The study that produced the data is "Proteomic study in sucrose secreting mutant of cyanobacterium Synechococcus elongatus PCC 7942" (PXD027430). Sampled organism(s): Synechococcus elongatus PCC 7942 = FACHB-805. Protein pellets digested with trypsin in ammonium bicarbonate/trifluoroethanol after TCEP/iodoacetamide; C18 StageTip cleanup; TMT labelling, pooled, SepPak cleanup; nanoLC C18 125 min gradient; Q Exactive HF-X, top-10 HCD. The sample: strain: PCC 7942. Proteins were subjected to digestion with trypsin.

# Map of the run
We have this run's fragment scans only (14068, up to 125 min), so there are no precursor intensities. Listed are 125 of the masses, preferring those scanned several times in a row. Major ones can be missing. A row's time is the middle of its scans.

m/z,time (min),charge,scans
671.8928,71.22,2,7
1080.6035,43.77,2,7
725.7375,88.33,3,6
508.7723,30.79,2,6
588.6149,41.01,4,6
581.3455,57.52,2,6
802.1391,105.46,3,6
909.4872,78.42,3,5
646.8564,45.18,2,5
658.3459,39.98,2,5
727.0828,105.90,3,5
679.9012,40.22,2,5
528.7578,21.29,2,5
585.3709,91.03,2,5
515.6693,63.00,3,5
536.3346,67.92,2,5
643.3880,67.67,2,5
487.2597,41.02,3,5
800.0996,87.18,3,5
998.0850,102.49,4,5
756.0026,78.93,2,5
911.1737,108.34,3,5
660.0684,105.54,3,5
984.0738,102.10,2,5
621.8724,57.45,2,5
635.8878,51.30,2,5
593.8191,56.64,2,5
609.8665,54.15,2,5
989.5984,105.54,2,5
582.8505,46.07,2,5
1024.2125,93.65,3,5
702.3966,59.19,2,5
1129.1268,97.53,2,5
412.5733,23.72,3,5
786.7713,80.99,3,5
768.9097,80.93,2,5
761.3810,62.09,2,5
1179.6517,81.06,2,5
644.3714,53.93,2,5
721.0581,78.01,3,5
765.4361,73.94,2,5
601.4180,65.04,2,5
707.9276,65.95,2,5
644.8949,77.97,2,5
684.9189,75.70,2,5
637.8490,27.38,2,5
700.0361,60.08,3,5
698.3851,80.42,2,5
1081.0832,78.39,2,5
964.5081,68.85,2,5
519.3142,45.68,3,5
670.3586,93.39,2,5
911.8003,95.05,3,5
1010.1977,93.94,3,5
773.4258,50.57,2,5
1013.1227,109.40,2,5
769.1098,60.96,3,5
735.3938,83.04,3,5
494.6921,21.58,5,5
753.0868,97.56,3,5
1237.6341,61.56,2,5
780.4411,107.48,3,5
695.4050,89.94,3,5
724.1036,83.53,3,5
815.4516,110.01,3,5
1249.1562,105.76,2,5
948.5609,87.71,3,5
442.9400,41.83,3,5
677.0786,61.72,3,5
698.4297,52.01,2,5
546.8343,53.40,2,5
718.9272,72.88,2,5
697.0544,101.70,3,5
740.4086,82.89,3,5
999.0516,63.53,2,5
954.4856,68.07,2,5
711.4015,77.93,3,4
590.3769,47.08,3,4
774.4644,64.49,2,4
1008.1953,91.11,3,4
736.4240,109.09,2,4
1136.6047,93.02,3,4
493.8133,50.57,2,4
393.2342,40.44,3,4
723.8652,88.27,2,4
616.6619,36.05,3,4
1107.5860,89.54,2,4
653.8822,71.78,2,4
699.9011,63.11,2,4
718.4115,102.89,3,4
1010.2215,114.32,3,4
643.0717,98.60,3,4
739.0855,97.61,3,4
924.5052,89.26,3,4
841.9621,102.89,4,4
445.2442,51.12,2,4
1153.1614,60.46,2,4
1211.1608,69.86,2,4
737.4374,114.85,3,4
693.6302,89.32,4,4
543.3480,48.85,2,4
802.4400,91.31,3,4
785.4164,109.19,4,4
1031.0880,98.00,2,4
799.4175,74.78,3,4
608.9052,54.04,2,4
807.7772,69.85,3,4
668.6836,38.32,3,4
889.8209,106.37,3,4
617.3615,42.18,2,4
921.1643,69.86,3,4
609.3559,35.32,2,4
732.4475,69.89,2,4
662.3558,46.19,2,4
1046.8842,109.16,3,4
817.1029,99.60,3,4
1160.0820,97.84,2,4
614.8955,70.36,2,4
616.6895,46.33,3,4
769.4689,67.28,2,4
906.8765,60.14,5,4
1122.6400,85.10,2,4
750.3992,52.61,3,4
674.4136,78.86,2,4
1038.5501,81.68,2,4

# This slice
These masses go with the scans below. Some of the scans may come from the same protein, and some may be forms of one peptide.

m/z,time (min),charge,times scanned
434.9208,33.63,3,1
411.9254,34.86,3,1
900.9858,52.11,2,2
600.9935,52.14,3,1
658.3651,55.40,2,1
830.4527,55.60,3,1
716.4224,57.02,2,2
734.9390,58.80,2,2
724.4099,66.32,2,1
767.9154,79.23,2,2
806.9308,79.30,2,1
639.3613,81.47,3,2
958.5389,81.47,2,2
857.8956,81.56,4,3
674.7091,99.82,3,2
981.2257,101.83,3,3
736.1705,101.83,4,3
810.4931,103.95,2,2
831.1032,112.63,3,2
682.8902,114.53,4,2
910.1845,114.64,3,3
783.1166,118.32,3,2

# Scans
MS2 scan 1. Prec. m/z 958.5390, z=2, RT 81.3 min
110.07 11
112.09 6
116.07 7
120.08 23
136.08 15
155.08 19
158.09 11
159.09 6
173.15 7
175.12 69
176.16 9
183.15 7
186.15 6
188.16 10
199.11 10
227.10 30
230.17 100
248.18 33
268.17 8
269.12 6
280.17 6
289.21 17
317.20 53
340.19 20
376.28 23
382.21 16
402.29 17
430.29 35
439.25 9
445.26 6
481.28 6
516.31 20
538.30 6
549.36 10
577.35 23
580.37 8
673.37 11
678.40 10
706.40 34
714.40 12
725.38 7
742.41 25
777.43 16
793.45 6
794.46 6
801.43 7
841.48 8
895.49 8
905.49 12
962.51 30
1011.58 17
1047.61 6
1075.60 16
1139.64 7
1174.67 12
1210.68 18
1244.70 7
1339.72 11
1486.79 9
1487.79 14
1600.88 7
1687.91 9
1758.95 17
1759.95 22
What each peak is: 175.12 y1, 516.31 y4, 742.41 y6, 841.48 y7, 1011.58 y9, 1139.64 y10, 1210.68 y11, 1339.72 y12, 1486.79 y13, 317.20 b1, 430.29 b2, 577.35 b3, 706.40 b4, 777.43 b5, 905.49 b6, 962.51 b7, 1075.60 b8, 1174.67 b9, 158.09 y1-NH3, 725.38 y6-NH3, 289.21 a1, 402.29 a2, 549.36 a3, 678.40 a4, 1047.61 a8, 199.11 internal PE-CO, 227.10 internal PE, 340.19 internal PEI, 439.25 internal IVPE, 112.09 immonium R-NH3, 120.08 immonium F, 230.17 intact tag, 1487.79 y13 iso1
Possible peptides: {"(tmt)-SLFEAQGIVPEIVER": "99%"}
Source protein: UspA domain-containing protein (Synpcc7942_1115, Q31P74)
Probably mixed in: (tmt)-SQLDQPEALAFTVLR/2 at m/z 959.04, with 445.26 b2, 673.37 b4, 801.43 b5, 1244.70 y11, 1600.88 y14

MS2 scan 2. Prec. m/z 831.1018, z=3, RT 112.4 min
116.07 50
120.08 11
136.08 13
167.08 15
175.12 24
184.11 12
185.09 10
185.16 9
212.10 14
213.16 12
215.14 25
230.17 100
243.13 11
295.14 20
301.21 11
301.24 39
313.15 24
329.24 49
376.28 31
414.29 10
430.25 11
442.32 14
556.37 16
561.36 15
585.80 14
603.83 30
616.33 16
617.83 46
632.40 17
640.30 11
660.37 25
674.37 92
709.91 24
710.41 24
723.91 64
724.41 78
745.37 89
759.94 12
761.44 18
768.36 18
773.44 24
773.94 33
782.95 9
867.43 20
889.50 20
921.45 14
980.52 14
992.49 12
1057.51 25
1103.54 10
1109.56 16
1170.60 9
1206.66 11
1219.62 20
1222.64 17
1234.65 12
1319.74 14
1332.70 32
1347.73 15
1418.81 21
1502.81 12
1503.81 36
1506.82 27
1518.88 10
What each peak is: 175.12 y1, 640.30 y5, 768.36 y6, 867.43 y7, 980.52 y8, 1109.56 y9, 1222.64 y10, 430.25 b2, 616.33 b3, 745.37 b4, 1057.51 b7, 1170.60 b8, 136.08 immonium Y, 230.17 intact tag
Possible peptides: {"(tmt)-EAWEPSQLVLELVQQYSSR": "90%"}
Source protein: UspA domain-containing protein (Synpcc7942_1115, Q31P74)

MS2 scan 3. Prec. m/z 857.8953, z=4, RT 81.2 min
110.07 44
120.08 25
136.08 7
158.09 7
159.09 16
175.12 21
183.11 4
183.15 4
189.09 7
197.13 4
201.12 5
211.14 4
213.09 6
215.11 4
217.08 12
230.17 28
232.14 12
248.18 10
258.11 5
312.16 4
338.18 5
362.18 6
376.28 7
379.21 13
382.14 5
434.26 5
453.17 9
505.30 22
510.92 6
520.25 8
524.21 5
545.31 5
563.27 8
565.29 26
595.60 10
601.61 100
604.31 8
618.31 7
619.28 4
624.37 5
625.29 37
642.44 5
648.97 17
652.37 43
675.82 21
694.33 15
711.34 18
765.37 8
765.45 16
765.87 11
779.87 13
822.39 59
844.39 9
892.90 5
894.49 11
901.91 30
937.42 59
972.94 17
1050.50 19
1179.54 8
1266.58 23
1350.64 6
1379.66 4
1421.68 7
What each peak is: -
Possible peptides: unknown

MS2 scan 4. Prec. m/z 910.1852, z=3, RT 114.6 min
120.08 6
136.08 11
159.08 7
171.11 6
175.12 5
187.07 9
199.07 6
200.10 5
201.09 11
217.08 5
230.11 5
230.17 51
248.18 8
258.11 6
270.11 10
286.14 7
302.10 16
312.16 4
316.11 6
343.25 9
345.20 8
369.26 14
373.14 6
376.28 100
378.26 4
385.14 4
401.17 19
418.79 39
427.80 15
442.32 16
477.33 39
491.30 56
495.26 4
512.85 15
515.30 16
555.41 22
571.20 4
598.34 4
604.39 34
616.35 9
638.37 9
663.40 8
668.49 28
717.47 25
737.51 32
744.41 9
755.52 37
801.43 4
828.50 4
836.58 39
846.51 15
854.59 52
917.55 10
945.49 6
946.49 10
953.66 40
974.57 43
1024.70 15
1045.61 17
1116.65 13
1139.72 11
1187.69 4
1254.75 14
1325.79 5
What each peak is: 376.28 y1, 491.30 y2, 604.39 y3, 717.47 y4, 846.51 y5, 917.55 y6, 974.57 y7, 1045.61 y8, 1116.65 y9, 1187.69 y10, 343.25 b1, 442.32 b2, 555.41 b3, 668.49 b4, 755.52 b5, 854.59 b6, 953.66 b7, 1024.70 b8, 1139.72 b9, 1254.75 b10, 1325.79 b11, 828.50 y5-H2O, 737.51 b5-H2O, 836.58 b6-H2O, 159.08 internal SA, 171.11 internal VA, 187.07 internal AD, 199.07 internal ES-H2O, 200.10 internal AAG, 201.09 internal AE, 217.08 internal ES, 230.11 internal SAA, 258.11 internal GAE, 286.14 internal VAD, 302.10 internal ADD, 316.11 internal DAE, 373.14 internal ADDA, 401.17 internal VADD, 230.17 intact tag
Possible peptides: {"(tmt)-LVLLSVVADDAESAAAGAELLDK(tmt)": "99%"}
Source protein: UspA domain-containing protein (Synpcc7942_1115, Q31P74)

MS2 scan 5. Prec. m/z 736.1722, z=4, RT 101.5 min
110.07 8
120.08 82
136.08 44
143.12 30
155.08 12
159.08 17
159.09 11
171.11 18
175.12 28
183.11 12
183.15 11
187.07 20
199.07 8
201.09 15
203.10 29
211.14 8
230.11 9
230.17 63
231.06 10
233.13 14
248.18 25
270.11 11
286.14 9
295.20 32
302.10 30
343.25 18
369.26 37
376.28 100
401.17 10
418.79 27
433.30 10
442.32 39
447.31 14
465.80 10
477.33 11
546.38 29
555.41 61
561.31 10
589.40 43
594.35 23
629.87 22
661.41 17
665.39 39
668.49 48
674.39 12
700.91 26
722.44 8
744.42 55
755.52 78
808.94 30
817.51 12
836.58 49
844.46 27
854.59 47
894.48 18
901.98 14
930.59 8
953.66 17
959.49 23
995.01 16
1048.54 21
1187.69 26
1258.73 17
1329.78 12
Compared with scan 4, this peptide measures about 213.13 Da heavier. Shared peaks include that scan's b1, b2, b3, b4, b5, b6 and b7. Shifted by that mass: scan 4's y1 to 589.40 (y3 here), y3 to 817.51 (y5 here), y4 to 930.59 (y6 here), y7 to 1187.69 (y9 here), y8 to 1258.73 (y10 here).
What each peak is: 175.12 y1, 589.40 y3, 295.20 y3^2+, 817.51 y5, 930.59 y6, 465.80 y6^2+, 1187.69 y9, 594.35 y9^2+, 1258.73 y10, 629.87 y10^2+, 1329.78 y11, 665.39 y11^2+, 700.91 y12^2+, 744.42 y13^2+, 808.94 y14^2+, 844.46 y15^2+, 901.98 y16^2+, 959.49 y17^2+, 995.01 y18^2+, 343.25 b1, 442.32 b2, 555.41 b3, 668.49 b4, 755.52 b5, 854.59 b6, 953.66 b7, 836.58 b6-H2O, 143.12 internal VA-CO, 159.08 internal SA, 171.11 internal VA, 187.07 internal AD, 201.09 internal AE, 230.11 internal SAA, 231.06 internal DD, 286.14 internal VAD, 302.10 internal ADD, 401.17 internal VADD, 230.17 intact tag
Possible peptides: {"(tmt)-LVLLSVVADDAESAAAGAELLDK(tmt)GR": "99%"}
Source protein: UspA domain-containing protein (Synpcc7942_1115, Q31P74)

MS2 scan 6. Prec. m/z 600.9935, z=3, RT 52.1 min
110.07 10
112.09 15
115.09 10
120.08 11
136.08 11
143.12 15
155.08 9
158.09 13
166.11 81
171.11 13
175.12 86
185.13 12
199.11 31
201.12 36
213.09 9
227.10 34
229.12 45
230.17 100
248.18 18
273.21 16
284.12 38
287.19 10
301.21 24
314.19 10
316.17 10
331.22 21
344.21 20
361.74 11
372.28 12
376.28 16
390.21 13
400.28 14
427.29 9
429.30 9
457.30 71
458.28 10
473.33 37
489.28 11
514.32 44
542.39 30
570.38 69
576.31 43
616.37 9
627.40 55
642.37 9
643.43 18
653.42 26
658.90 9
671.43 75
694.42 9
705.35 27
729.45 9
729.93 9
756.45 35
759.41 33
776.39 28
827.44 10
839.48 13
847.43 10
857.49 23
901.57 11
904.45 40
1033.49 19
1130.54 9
What each peak is: 175.12 y1, 390.21 y3, 489.28 y4, 576.31 y5, 705.35 y6, 776.39 y7, 847.43 y8, 904.45 y9, 1033.49 y10, 1130.54 y11, 287.19 b1, 400.28 b2, 457.30 b3, 570.38 b4, 671.43 b5, 158.09 y1-NH3, 653.42 b5-H2O, 372.28 a2, 429.30 a3, 542.39 a4, 643.43 a5, 284.12 internal PEG, 112.09 immonium R-NH3, 230.17 intact tag
Possible peptides: {"(tmt)-GIGLTPEGAAESVTNR": "99%"}
Source protein: UspA domain-containing protein (Synpcc7942_1115, Q31P74)
Probably mixed in: (tmt)-NLGLETVAVEVDRR/3 at m/z 600.68, with 331.22 y2, 514.32 b3, 627.40 b4, 756.45 b5, 857.49 b6

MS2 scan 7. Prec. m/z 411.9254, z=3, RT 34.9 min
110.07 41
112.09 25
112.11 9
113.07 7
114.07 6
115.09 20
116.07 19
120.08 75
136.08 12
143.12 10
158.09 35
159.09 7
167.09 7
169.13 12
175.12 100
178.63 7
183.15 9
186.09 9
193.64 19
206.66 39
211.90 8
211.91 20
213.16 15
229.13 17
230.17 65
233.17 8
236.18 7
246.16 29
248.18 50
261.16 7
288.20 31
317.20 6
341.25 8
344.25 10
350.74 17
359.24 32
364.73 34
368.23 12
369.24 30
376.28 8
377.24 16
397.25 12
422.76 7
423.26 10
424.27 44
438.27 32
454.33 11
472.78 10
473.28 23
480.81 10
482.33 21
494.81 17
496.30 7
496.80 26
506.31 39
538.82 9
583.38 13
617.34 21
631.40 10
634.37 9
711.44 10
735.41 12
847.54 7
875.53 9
What each peak is: 175.12 y1, 246.16 y2, 359.24 y3, 506.31 y4, 634.37 y5, 735.41 y6, 193.64 b1^2+, 364.73 b4^2+, 875.53 b5, 438.27 b5^2+, 494.81 b6^2+, 158.09 y1-NH3, 229.13 y2-NH3, 617.34 y5-NH3, 482.33 b2-NH3, 583.38 b3-NH3, 711.44 b4-NH3, 847.54 a5, 233.17 internal FL-CO, 261.16 internal FL, 112.09 immonium R-NH3, 120.08 immonium F, 230.17 intact tag
Possible peptides: {"(tmt)-RITQFLAR": "99%"}
Source protein: Aminotransferase (Synpcc7942_1794, Q31M95)

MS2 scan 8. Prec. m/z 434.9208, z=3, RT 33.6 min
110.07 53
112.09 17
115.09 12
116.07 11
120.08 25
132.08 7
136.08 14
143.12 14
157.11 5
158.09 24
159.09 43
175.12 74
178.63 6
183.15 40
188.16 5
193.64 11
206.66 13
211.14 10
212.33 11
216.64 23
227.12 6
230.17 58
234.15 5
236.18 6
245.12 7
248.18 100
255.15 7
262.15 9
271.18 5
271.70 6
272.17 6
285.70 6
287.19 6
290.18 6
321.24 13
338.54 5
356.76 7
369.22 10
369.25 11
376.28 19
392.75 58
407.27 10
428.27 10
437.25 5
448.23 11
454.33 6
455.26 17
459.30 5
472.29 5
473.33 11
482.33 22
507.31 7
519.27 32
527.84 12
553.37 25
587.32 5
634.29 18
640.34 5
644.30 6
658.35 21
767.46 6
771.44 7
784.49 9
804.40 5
What each peak is: 175.12 y1, 262.15 y2, 448.23 y3, 519.27 y4, 634.29 y5, 804.40 y7, 193.64 b1^2+, 285.70 b3^2+, 784.49 b5, 392.75 b5^2+, 428.27 b6^2+, 157.11 y1-H2O, 158.09 y1-NH3, 245.12 y2-NH3, 482.33 b2-NH3, 553.37 b3-NH3, 767.46 b5-NH3, 112.09 immonium R-NH3, 159.09 immonium W, 230.17 intact tag
Possible peptides: {"(tmt)-RIAVDAWSR": "99%"}
Source protein: Glutathione reductase (Synpcc7942_0842, Q31PZ6)

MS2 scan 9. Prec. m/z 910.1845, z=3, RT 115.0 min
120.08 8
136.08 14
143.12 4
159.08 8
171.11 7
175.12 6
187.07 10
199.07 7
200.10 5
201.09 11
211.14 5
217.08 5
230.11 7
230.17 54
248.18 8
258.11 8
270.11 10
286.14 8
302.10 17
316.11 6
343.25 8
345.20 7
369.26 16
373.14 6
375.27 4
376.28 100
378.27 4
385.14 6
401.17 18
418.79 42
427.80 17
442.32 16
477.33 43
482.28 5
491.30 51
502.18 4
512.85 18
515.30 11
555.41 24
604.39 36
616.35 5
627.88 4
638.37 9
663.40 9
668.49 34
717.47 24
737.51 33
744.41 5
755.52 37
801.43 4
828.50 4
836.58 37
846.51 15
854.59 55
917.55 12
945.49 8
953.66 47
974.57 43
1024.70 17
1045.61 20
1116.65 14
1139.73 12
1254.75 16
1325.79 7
Same precursor as scan 4 and at about the same time. Recurring here: that scan's y2, y3, y4, y5, y6, y7, y8 and y9.
What each peak is: 376.28 y1, 491.30 y2, 604.39 y3, 717.47 y4, 846.51 y5, 917.55 y6, 974.57 y7, 1045.61 y8, 1116.65 y9, 343.25 b1, 442.32 b2, 555.41 b3, 668.49 b4, 755.52 b5, 854.59 b6, 953.66 b7, 1024.70 b8, 1139.73 b9, 1254.75 b10, 1325.79 b11, 828.50 y5-H2O, 737.51 b5-H2O, 836.58 b6-H2O, 143.12 internal VA-CO, 159.08 internal SA, 171.11 internal VA, 187.07 internal AD, 199.07 internal ES-H2O, 200.10 internal AAG, 201.09 internal AE, 217.08 internal ES, 230.11 internal SAA, 258.11 internal GAE, 286.14 internal VAD, 302.10 internal ADD, 316.11 internal DAE, 373.14 internal ADDA, 401.17 internal VADD, 230.17 intact tag
Possible peptides: {"(tmt)-LVLLSVVADDAESAAAGAELLDK(tmt)": "99%"}
Source protein: UspA domain-containing protein (Synpcc7942_1115, Q31P74)

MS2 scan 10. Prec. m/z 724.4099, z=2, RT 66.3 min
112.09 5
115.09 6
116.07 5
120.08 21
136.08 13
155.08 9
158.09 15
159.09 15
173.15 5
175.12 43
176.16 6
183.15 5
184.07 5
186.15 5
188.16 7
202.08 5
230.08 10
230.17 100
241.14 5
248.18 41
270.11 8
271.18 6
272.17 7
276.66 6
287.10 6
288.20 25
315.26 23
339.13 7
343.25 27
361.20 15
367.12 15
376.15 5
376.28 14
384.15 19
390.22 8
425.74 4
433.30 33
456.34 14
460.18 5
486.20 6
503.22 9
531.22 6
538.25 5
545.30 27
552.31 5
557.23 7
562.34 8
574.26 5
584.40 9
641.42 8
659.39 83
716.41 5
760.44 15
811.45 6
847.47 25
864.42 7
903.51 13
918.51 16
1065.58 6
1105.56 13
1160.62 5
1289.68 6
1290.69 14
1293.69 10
What each peak is: 175.12 y1, 288.20 y2, 545.30 y4, 864.42 y7, 1105.56 y9, 343.25 b1, 456.34 b2, 584.40 b3, 641.42 b4, 903.51 b6, 1160.62 b8, 158.09 y1-NH3, 271.18 y2-NH3, 315.26 a1, 112.09 immonium R-NH3, 120.08 immonium F, 230.17 intact tag
Possible peptides: {"(tmt)-ILQGFDQELR": "99%"}
Source protein: Glutathione reductase (Synpcc7942_0842, Q31PZ6)

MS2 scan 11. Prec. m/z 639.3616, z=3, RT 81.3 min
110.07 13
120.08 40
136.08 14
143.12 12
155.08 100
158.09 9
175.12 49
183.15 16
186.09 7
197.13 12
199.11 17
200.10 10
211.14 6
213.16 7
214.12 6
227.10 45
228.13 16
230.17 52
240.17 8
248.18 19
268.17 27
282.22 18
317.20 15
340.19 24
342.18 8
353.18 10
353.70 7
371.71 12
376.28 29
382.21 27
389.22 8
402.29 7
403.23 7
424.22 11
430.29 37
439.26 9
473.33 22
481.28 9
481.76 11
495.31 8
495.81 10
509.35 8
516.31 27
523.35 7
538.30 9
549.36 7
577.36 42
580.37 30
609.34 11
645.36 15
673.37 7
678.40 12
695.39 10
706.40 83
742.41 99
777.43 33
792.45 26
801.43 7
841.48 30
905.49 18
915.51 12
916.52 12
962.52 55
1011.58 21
The same neutral mass as scan 1, at another charge and at about the same time. Recurring here: scan 1's b5, b6, b7, y1, y4, y6, y7 and y9.
What each peak is: 175.12 y1, 403.23 y3, 516.31 y4, 645.36 y5, 742.41 y6, 371.71 y6^2+, 841.48 y7, 1011.58 y9, 317.20 b1, 430.29 b2, 577.36 b3, 706.40 b4, 777.43 b5, 905.49 b6, 962.52 b7, 158.09 y1-NH3, 402.29 a2, 549.36 a3, 678.40 a4, 186.09 internal QG, 197.13 internal VP, 199.11 internal PE-CO, 200.10 internal AQ, 213.16 internal IV, 227.10 internal PE, 340.19 internal PEI, 439.26 internal IVPE, 120.08 immonium F, 230.17 intact tag
Possible peptides: {"(tmt)-SLFEAQGIVPEIVER": "99%"}
Source protein: UspA domain-containing protein (Synpcc7942_1115, Q31P74)

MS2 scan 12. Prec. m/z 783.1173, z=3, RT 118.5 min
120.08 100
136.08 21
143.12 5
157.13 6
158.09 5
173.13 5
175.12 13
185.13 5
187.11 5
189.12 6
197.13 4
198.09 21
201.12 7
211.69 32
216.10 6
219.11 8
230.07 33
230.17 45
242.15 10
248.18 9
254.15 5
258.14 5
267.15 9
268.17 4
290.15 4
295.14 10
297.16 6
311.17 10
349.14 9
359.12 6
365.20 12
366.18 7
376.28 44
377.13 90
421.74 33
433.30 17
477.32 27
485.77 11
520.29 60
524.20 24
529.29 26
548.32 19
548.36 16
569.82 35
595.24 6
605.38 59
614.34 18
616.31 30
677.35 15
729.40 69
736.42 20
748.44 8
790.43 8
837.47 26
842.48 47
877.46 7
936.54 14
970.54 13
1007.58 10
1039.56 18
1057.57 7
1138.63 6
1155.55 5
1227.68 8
What each peak is: 376.28 y1, 477.32 y2, 548.36 y3, 605.38 y4, 736.42 y5, 837.47 y6, 936.54 y7, 1007.58 y8, 616.31 b4, 729.40 b5, 842.48 b6, 970.54 b7, 1057.57 b8, 1227.68 b10, 1039.56 b8-H2O, 1138.63 b9-H2O, 258.14 internal SVA, 230.17 intact tag
Possible peptides: {"(tmt)-DAAEIIQSVAIAVTMGATK(tmt)": "99%"}
Source protein: Glutathione reductase (Synpcc7942_0842, Q31PZ6)

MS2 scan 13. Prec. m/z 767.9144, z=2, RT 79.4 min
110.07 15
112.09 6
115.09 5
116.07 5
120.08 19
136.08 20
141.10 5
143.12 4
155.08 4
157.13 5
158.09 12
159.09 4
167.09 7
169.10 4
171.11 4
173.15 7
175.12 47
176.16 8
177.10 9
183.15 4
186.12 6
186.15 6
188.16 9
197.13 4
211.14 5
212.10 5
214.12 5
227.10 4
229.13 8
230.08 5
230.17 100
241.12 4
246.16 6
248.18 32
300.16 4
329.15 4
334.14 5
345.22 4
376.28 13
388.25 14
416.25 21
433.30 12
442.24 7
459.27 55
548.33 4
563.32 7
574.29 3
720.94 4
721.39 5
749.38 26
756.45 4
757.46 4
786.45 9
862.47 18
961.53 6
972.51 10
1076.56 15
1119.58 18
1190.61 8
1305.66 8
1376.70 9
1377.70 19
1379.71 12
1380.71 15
What each peak is: 175.12 y1, 246.16 y2, 345.22 y3, 459.27 y4, 574.29 y5, 786.45 y7, 972.51 y9, 1119.58 y10, 416.25 b1, 563.32 b2, 749.38 b4, 862.47 b5, 961.53 b6, 1076.56 b7, 1190.61 b8, 158.09 y1-NH3, 229.13 y2-NH3, 442.24 y4-NH3, 388.25 a1, 721.39 a4, 143.12 internal VA-CO, 171.11 internal VA, 186.12 internal NV-CO, 214.12 internal NV, 230.08 internal DN, 300.16 internal GEL, 329.15 internal VDN, 334.14 internal FGE, 112.09 immonium R-NH3, 120.08 immonium F, 159.09 immonium W, 230.17 intact tag
Possible peptides: {"(tmt)-WFGELVDNVAR": "99%"}
Source protein: DUF2971 domain-containing protein (Synpcc7942_0761, Q31Q76)

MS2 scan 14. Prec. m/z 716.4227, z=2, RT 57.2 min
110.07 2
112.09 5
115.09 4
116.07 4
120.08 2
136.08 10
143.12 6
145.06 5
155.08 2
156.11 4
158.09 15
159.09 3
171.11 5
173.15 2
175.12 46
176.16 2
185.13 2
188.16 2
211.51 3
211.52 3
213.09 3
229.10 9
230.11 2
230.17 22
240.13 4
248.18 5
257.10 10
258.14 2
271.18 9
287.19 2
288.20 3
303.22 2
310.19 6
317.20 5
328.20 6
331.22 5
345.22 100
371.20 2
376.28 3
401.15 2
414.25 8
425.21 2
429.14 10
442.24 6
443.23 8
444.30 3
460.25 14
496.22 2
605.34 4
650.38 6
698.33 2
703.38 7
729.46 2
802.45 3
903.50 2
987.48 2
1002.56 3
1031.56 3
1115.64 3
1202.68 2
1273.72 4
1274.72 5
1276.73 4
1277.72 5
What each peak is: 175.12 y1, 288.20 y2, 729.46 y6, 1002.56 y9, 1115.64 y10, 317.20 b1, 703.38 b5, 802.45 b6, 903.50 b7, 1031.56 b8, 158.09 y1-NH3, 271.18 y2-NH3, 240.13 internal LGS-H2O, 258.14 internal LGS, 112.09 immonium R-NH3, 230.17 intact tag
Possible peptides: {"(tmt)-SLGSEVTQIIR": "99%"}
Source protein: Glutathione reductase (Synpcc7942_0842, Q31PZ6)

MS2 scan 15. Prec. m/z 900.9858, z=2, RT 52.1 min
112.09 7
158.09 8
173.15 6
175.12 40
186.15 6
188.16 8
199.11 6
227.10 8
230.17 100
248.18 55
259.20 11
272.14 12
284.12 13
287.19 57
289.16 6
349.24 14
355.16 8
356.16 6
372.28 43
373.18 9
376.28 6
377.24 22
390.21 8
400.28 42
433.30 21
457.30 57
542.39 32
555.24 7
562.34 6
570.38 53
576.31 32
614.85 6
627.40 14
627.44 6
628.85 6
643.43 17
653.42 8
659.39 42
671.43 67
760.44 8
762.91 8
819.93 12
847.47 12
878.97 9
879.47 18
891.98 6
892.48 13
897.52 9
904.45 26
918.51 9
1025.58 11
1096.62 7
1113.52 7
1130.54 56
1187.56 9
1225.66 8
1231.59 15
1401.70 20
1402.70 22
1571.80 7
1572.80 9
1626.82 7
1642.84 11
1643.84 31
The same neutral mass as scan 6, in a different charge state and at about the same time. Recurring here: that scan's b3, b4, b5, y1, y3, y5, y9 and y11.
What each peak is: 175.12 y1, 289.16 y2, 390.21 y3, 576.31 y5, 904.45 y9, 1130.54 y11, 1231.59 y12, 1401.70 y14, 287.19 b1, 400.28 b2, 457.30 b3, 570.38 b4, 671.43 b5, 897.52 b7, 1025.58 b9, 1096.62 b10, 1225.66 b11, 158.09 y1-NH3, 272.14 y2-NH3, 373.18 y3-NH3, 1113.52 y11-NH3, 653.42 b5-H2O, 259.20 a1, 372.28 a2, 542.39 a4, 643.43 a5, 891.98 precursor-H2O^2+, 892.48 precursor-NH3^2+, 199.11 internal TP, 227.10 internal PE, 284.12 internal PEG, 355.16 internal PEGA, 555.24 internal PEGAAE, 112.09 immonium R-NH3, 230.17 intact tag, 1402.70 y14 iso1
Possible peptides: {"(tmt)-GIGLTPEGAAESVTNR": "99%"}
Source protein: UspA domain-containing protein (Synpcc7942_1115, Q31P74)

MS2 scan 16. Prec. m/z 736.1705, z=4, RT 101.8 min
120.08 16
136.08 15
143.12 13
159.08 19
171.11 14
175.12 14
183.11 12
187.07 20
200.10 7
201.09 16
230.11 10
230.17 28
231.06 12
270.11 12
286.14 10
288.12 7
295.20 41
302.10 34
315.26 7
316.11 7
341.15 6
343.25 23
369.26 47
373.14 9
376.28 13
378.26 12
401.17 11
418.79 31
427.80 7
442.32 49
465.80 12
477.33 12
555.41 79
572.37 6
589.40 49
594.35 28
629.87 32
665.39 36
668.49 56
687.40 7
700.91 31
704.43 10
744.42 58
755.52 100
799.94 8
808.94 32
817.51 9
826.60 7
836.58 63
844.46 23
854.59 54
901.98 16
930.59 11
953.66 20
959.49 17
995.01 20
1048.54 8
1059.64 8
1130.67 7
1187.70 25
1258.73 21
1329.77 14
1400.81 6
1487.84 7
Same precursor as scan 5 and at about the same time. The peaks in common include that scan's y11^2+, y12^2+, y13^2+, y14^2+, y15^2+, y16^2+, y17^2+ and y18^2+.
What each peak is: 175.12 y1, 589.40 y3, 295.20 y3^2+, 704.43 y4, 817.51 y5, 930.59 y6, 465.80 y6^2+, 1059.64 y7, 1130.67 y8, 1187.70 y9, 594.35 y9^2+, 1258.73 y10, 629.87 y10^2+, 1329.77 y11, 665.39 y11^2+, 1400.81 y12, 700.91 y12^2+, 1487.84 y13, 744.42 y13^2+, 808.94 y14^2+, 844.46 y15^2+, 901.98 y16^2+, 959.49 y17^2+, 995.01 y18^2+, 343.25 b1, 442.32 b2, 555.41 b3, 668.49 b4, 755.52 b5, 854.59 b6, 953.66 b7, 572.37 y3-NH3, 687.40 y4-NH3, 799.94 y14-H2O^2+, 836.58 b6-H2O, 315.26 a1, 826.60 a6, 143.12 internal VA-CO, 159.08 internal SA, 171.11 internal VA, 187.07 internal AD, 200.10 internal AAG, 201.09 internal AE, 230.11 internal SAA, 231.06 internal DD, 270.11 internal AES-H2O, 286.14 internal VAD, 288.12 internal AES, 302.10 internal ADD, 316.11 internal DAE, 373.14 internal ADDA, 401.17 internal VADD, 230.17 intact tag
Possible peptides: {"(tmt)-LVLLSVVADDAESAAAGAELLDK(tmt)GR": "99%"}
Source protein: UspA domain-containing protein (Synpcc7942_1115, Q31P74)

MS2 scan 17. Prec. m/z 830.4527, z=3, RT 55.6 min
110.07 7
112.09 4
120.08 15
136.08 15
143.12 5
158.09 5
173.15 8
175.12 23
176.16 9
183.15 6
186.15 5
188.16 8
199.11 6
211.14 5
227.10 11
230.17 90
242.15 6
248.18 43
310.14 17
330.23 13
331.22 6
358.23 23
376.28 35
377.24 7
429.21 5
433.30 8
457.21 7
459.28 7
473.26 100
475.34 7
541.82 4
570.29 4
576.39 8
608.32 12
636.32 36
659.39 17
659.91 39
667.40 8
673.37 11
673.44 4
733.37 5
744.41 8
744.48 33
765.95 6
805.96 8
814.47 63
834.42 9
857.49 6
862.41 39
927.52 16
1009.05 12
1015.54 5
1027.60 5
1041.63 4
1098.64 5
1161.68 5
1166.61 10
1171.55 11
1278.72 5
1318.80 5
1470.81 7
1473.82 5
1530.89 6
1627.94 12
What each peak is: 376.28 y1, 475.34 y2, 576.39 y3, 744.48 y5, 1318.80 y10, 659.91 y10^2+, 1530.89 y12, 765.95 y12^2+, 1627.94 y13, 814.47 y13^2+, 927.52 y15^2+, 1009.05 y16^2+, 358.23 b1, 473.26 b2, 636.32 b3, 733.37 b4, 862.41 b5, 1171.55 b8, 1041.63 y8-NH3, 805.96 y13-NH3^2+, 330.23 a1, 608.32 a3, 834.42 a5, 199.11 internal PE-CO, 227.10 internal PE, 310.14 internal PPD, 457.21 internal PPDF, 570.29 internal PPDFI, 112.09 immonium R-NH3, 120.08 immonium F, 136.08 immonium Y, 230.17 intact tag
Possible peptides: {"(tmt)-QDYPEPPDFIASRPATVK(tmt)": "99%"}
Source protein: DUF1823 domain-containing protein (Synpcc7942_0286, Q31RK1)

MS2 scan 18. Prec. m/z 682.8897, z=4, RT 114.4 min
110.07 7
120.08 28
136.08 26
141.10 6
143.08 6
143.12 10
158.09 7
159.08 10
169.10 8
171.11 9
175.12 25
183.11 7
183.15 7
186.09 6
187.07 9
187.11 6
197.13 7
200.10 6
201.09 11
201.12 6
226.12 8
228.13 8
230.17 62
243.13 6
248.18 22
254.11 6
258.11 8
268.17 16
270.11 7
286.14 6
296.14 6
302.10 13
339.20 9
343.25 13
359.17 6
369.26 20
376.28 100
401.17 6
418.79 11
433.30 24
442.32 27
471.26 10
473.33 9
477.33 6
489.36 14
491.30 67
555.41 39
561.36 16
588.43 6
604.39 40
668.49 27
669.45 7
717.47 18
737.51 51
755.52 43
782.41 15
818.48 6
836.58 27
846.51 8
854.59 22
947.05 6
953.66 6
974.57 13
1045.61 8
Same neutral mass as scan 9, in a different charge state. Recurring here: scan 9's b7, y1, y2, y3, y4, y5, y7 and y8.
What each peak is: 376.28 y1, 491.30 y2, 604.39 y3, 717.47 y4, 846.51 y5, 974.57 y7, 1045.61 y8, 343.25 b1, 442.32 b2, 555.41 b3, 668.49 b4, 755.52 b5, 854.59 b6, 953.66 b7, 737.51 b5-H2O, 836.58 b6-H2O, 143.08 internal AA, 143.12 internal VA-CO, 159.08 internal SA, 169.10 internal SV-H2O, 171.11 internal VA, 183.11 internal LS-H2O, 187.07 internal AD, 187.11 internal SV, 200.10 internal AAG, 201.09 internal AE, 201.12 internal LS, 243.13 internal EL, 258.11 internal GAE, 286.14 internal VAD, 302.10 internal ADD, 401.17 internal VADD, 230.17 intact tag
Possible peptides: {"(tmt)-LVLLSVVADDAESAAAGAELLDK(tmt)": "99%"}
Source protein: UspA domain-containing protein (Synpcc7942_1115, Q31P74)

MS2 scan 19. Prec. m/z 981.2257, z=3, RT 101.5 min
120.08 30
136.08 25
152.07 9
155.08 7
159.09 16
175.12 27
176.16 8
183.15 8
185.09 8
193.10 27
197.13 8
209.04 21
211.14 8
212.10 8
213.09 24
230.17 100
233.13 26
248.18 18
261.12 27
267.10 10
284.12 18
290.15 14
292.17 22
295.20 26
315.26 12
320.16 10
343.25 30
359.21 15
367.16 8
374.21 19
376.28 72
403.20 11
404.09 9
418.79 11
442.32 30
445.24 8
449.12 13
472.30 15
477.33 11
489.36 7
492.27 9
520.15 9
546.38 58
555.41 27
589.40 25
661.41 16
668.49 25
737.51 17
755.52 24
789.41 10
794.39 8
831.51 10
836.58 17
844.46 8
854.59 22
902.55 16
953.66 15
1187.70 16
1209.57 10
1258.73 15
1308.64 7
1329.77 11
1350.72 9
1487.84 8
The same neutral mass as scan 16, in a different charge state and at about the same time. The peaks in common include scan 16's y1, y3, y3^2+, y9, y10, y11, y13 and y15^2+.
What each peak is: 175.12 y1, 589.40 y3, 295.20 y3^2+, 1187.70 y9, 1258.73 y10, 1329.77 y11, 1487.84 y13, 844.46 y15^2+, 343.25 b1, 442.32 b2, 555.41 b3, 668.49 b4, 755.52 b5, 854.59 b6, 953.66 b7, 737.51 b5-H2O, 836.58 b6-H2O, 315.26 a1, 230.17 intact tag
Possible peptides: {"(tmt)-LVLLSVVADDAESAAAGAELLDK(tmt)GR": "99%"}
Source protein: UspA domain-containing protein (Synpcc7942_1115, Q31P74)

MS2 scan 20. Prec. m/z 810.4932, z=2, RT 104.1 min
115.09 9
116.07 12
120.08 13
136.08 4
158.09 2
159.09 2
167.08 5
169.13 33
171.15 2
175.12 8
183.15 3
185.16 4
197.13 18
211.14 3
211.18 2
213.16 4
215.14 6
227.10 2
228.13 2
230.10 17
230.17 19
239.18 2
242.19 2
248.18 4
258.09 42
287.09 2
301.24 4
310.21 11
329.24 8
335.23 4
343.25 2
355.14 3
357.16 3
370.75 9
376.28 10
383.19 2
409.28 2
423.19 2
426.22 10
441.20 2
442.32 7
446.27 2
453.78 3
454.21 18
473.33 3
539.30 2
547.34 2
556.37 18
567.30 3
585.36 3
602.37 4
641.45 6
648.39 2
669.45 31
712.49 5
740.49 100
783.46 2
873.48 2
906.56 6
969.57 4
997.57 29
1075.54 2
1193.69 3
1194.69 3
What each peak is: 116.07 y1, 215.14 y2, 329.24 b1, 442.32 b2, 556.37 b3, 669.45 b4, 740.49 b5, 997.57 b7, 1193.69 b9, 197.13 y2-H2O, 409.28 y4-H2O, 301.24 a1, 641.45 a4, 712.49 a5, 969.57 a7, 310.21 internal PVL, 355.14 internal PC(cam)P, 357.16 internal C(cam)PV, 454.21 internal PC(cam)PV, 567.30 internal PC(cam)PVL, 230.17 intact tag, 1194.69 b9 iso1
Possible peptides: {"(tmt)-VINLAPC(cam)PVLVVP": "99%"}
Source protein: UspA domain-containing protein (Synpcc7942_1115, Q31P74)

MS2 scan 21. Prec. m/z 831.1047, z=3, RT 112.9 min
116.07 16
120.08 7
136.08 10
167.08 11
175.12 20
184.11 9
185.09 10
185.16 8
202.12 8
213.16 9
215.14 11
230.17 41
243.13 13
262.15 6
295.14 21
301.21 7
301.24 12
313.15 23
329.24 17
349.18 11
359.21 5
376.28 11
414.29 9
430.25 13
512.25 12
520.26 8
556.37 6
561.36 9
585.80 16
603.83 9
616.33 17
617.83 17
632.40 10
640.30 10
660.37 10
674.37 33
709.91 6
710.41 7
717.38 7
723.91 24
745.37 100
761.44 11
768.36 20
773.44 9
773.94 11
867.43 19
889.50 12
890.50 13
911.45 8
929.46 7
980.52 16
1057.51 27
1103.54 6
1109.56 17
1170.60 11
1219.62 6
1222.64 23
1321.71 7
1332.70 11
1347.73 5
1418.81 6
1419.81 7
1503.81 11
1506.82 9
Same precursor as scan 2 and at about the same time. The peaks in common include scan 2's b8, y1, y5, y6, y7, y8, y9 and y10.
What each peak is: 175.12 y1, 262.15 y2, 349.18 y3, 512.25 y4, 640.30 y5, 768.36 y6, 867.43 y7, 980.52 y8, 1109.56 y9, 1222.64 y10, 1321.71 y11, 359.21 b1, 430.25 b2, 616.33 b3, 745.37 b4, 929.46 b6, 1057.51 b7, 1170.60 b8, 911.45 b6-H2O, 717.38 a4, 167.08 internal PS-H2O, 185.09 internal PS, 185.16 internal LV-CO, 213.16 internal LV, 215.14 internal LE-CO, 243.13 internal LE, 295.14 internal PSQ-H2O, 313.15 internal PSQ, 136.08 immonium Y, 230.17 intact tag
Possible peptides: {"(tmt)-EAWEPSQLVLELVQQYSSR": "99%"}
Source protein: UspA domain-containing protein (Synpcc7942_1115, Q31P74)

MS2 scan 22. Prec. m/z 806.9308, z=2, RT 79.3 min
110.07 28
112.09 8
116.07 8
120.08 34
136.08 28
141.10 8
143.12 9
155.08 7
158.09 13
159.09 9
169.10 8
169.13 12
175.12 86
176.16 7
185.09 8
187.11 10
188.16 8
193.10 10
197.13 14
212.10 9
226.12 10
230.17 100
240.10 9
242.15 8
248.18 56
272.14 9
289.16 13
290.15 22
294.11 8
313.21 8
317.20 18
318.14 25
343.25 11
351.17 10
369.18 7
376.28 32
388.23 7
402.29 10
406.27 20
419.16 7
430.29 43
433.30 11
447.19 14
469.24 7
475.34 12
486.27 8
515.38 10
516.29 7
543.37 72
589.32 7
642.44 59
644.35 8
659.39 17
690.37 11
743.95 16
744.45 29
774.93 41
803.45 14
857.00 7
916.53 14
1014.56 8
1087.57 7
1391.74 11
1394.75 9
What each peak is: 175.12 y1, 290.15 y2, 486.27 y4, 158.09 y1-NH3, 272.14 y2-H2O, 469.24 y4-NH3, 589.32 b3-CH4SO, 690.37 b4-CH4SO, 803.45 b5-CH4SO, 916.53 b6-CH4SO, 774.93 precursor-CH4SO^2+, 112.09 immonium R-NH3, 120.08 immonium F, 230.17 intact tag
Possible peptides: {"(tmt)-M(ox)FETILFPVDR": "90%"}
Source protein: UspA domain-containing protein (Synpcc7942_1115, Q31P74)

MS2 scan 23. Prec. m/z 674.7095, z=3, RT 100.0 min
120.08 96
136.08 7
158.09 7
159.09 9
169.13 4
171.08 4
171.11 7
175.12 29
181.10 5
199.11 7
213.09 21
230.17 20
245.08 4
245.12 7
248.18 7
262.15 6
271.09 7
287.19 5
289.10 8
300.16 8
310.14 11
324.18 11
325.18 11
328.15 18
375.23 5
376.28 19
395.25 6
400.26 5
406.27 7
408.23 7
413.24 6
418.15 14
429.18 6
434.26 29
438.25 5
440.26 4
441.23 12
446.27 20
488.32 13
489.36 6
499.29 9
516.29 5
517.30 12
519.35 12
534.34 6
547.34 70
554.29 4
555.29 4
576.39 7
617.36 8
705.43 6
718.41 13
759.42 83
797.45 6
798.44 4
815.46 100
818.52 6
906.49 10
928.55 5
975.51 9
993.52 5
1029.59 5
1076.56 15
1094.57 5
What each peak is: 175.12 y1, 262.15 y2, 375.23 y3, 488.32 y4, 617.36 y5, 718.41 y6, 815.46 y7, 408.23 y7^2+, 928.55 y8, 1029.59 y9, 287.19 b1, 434.26 b2, 547.34 b3, 759.42 b5, 906.49 b6, 993.52 b7, 1094.57 b8, 158.09 y1-NH3, 245.12 y2-NH3, 797.45 y7-H2O, 798.44 y7-NH3, 975.51 b7-H2O, 1076.56 b8-H2O, 406.27 a2, 519.35 a3, 171.11 internal PT-CO, 181.10 internal PT-H2O, 199.11 internal PT, 213.09 internal PD, 310.14 internal PTE-H2O, 328.15 internal PTE, 413.24 internal TIPT, 441.23 internal IPTE, 120.08 immonium F, 230.17 intact tag
Possible peptides: {"(tmt)-GFLPDFSTIPTEILSR": "99%"}
Source protein: Aminotransferase (Synpcc7942_1794, Q31M95)

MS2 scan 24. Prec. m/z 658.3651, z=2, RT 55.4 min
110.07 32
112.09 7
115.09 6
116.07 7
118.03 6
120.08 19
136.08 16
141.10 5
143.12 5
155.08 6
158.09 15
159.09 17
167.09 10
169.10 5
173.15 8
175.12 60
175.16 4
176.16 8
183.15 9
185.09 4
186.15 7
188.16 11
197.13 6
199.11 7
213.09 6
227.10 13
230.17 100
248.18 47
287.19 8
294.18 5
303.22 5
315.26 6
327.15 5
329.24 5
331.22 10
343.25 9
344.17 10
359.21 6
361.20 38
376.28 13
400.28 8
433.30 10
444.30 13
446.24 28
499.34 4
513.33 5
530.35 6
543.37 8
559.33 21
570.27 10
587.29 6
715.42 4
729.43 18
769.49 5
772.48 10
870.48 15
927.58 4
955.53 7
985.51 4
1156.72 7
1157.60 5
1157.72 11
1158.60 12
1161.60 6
What each peak is: 175.12 y1, 361.20 y2, 587.29 y4, 870.48 y7, 985.51 y8, 331.22 b1, 446.24 b2, 559.33 b3, 729.43 b5, 955.53 b7, 158.09 y1-NH3, 344.17 y2-NH3, 570.27 y4-NH3, 303.22 a1, 112.09 immonium R-NH3, 159.09 immonium W, 230.17 intact tag
Possible peptides: {"(tmt)-TDLVAPEWR": "99%"}
Source protein: DUF1823 domain-containing protein (Synpcc7942_0286, Q31RK1)

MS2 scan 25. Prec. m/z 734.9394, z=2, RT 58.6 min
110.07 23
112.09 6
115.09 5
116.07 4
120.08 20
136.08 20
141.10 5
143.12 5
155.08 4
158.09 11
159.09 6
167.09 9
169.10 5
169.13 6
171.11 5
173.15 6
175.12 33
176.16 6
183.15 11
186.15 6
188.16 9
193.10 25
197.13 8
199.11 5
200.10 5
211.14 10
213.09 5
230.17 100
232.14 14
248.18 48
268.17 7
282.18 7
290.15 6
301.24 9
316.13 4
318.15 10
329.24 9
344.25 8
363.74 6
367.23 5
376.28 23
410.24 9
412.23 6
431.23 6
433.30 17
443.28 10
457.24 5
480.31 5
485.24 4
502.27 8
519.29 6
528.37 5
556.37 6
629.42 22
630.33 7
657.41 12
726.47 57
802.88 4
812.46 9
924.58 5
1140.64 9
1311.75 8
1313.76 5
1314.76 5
What each peak is: 175.12 y1, 232.14 y2, 812.46 y8, 1140.64 y11, 329.24 b1, 443.28 b2, 556.37 b3, 657.41 b4, 924.58 b7, 158.09 y1-NH3, 301.24 a1, 528.37 a3, 629.42 a4, 112.09 immonium R-NH3, 230.17 intact tag
Possible peptides: {"(tmt)-VNLTPVAIAEGR": "99%"}
Source protein: Glutathione reductase (Synpcc7942_0842, Q31PZ6)

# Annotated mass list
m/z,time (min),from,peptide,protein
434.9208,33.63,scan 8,(tmt)-RIAVDAWSR,Glutathione reductase (Q31PZ6)
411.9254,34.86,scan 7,(tmt)-RITQFLAR,Aminotransferase (Q31M95)
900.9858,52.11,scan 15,(tmt)-GIGLTPEGAAESVTNR,UspA domain-containing protein (Q31P74)
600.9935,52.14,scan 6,(tmt)-GIGLTPEGAAESVTNR,UspA domain-containing protein (Q31P74)
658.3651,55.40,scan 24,(tmt)-TDLVAPEWR,DUF1823 domain-containing protein (Q31RK1)
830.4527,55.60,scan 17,(tmt)-QDYPEPPDFIASRPATVK(tmt),DUF1823 domain-containing protein (Q31RK1)
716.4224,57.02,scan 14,(tmt)-SLGSEVTQIIR,Glutathione reductase (Q31PZ6)
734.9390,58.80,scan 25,(tmt)-VNLTPVAIAEGR,Glutathione reductase (Q31PZ6)
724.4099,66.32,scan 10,(tmt)-ILQGFDQELR,Glutathione reductase (Q31PZ6)
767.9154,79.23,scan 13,(tmt)-WFGELVDNVAR,DUF2971 domain-containing protein (Q31Q76)
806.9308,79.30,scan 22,(tmt)-M(ox)FETILFPVDR,UspA domain-containing protein (Q31P74)
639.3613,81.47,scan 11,(tmt)-SLFEAQGIVPEIVER,UspA domain-containing protein (Q31P74)
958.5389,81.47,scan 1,(tmt)-SLFEAQGIVPEIVER,UspA domain-containing protein (Q31P74)
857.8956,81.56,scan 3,no label,-
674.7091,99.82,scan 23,(tmt)-GFLPDFSTIPTEILSR,Aminotransferase (Q31M95)
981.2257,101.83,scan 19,(tmt)-LVLLSVVADDAESAAAGAELLDK(tmt)GR,UspA domain-containing protein (Q31P74)
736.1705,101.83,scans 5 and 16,(tmt)-LVLLSVVADDAESAAAGAELLDK(tmt)GR,UspA domain-containing protein (Q31P74)
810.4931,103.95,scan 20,(tmt)-VINLAPC(cam)PVLVVP,UspA domain-containing protein (Q31P74)
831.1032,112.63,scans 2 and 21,(tmt)-EAWEPSQLVLELVQQYSSR,UspA domain-containing protein (Q31P74)
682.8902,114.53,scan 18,(tmt)-LVLLSVVADDAESAAAGAELLDK(tmt),UspA domain-containing protein (Q31P74)
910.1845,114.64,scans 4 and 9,(tmt)-LVLLSVVADDAESAAAGAELLDK(tmt),UspA domain-containing protein (Q31P74)
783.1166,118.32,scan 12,(tmt)-DAAEIIQSVAIAVTMGATK(tmt),Glutathione reductase (Q31PZ6)

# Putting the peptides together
- Scans 1, 2, 4, 5, 6, 9, 11, 15, 16, 18, 19, 20, 21 and 22: 7 peptides of UspA domain-containing protein (Synpcc7942_1115, Q31P74). These scans cover residues 1-11, 14-72 and 98-126 of its 126 residues.
- Scans 7 and 23: 2 peptides of Aminotransferase (Synpcc7942_1794, Q31M95). These scans cover residues 153-168 and 385-392 of its 392 residues.
- Scans 8, 10, 12, 14 and 25: 5 peptides of Glutathione reductase (Synpcc7942_0842, Q31PZ6). These scans cover residues 187-197, 201-210, 281-289, 305-316 and 407-425 of its 446 residues.
- Scans 17 and 24: 2 peptides of DUF1823 domain-containing protein (Synpcc7942_0286, Q31RK1). These scans cover residues 44-70 of its 120 residues.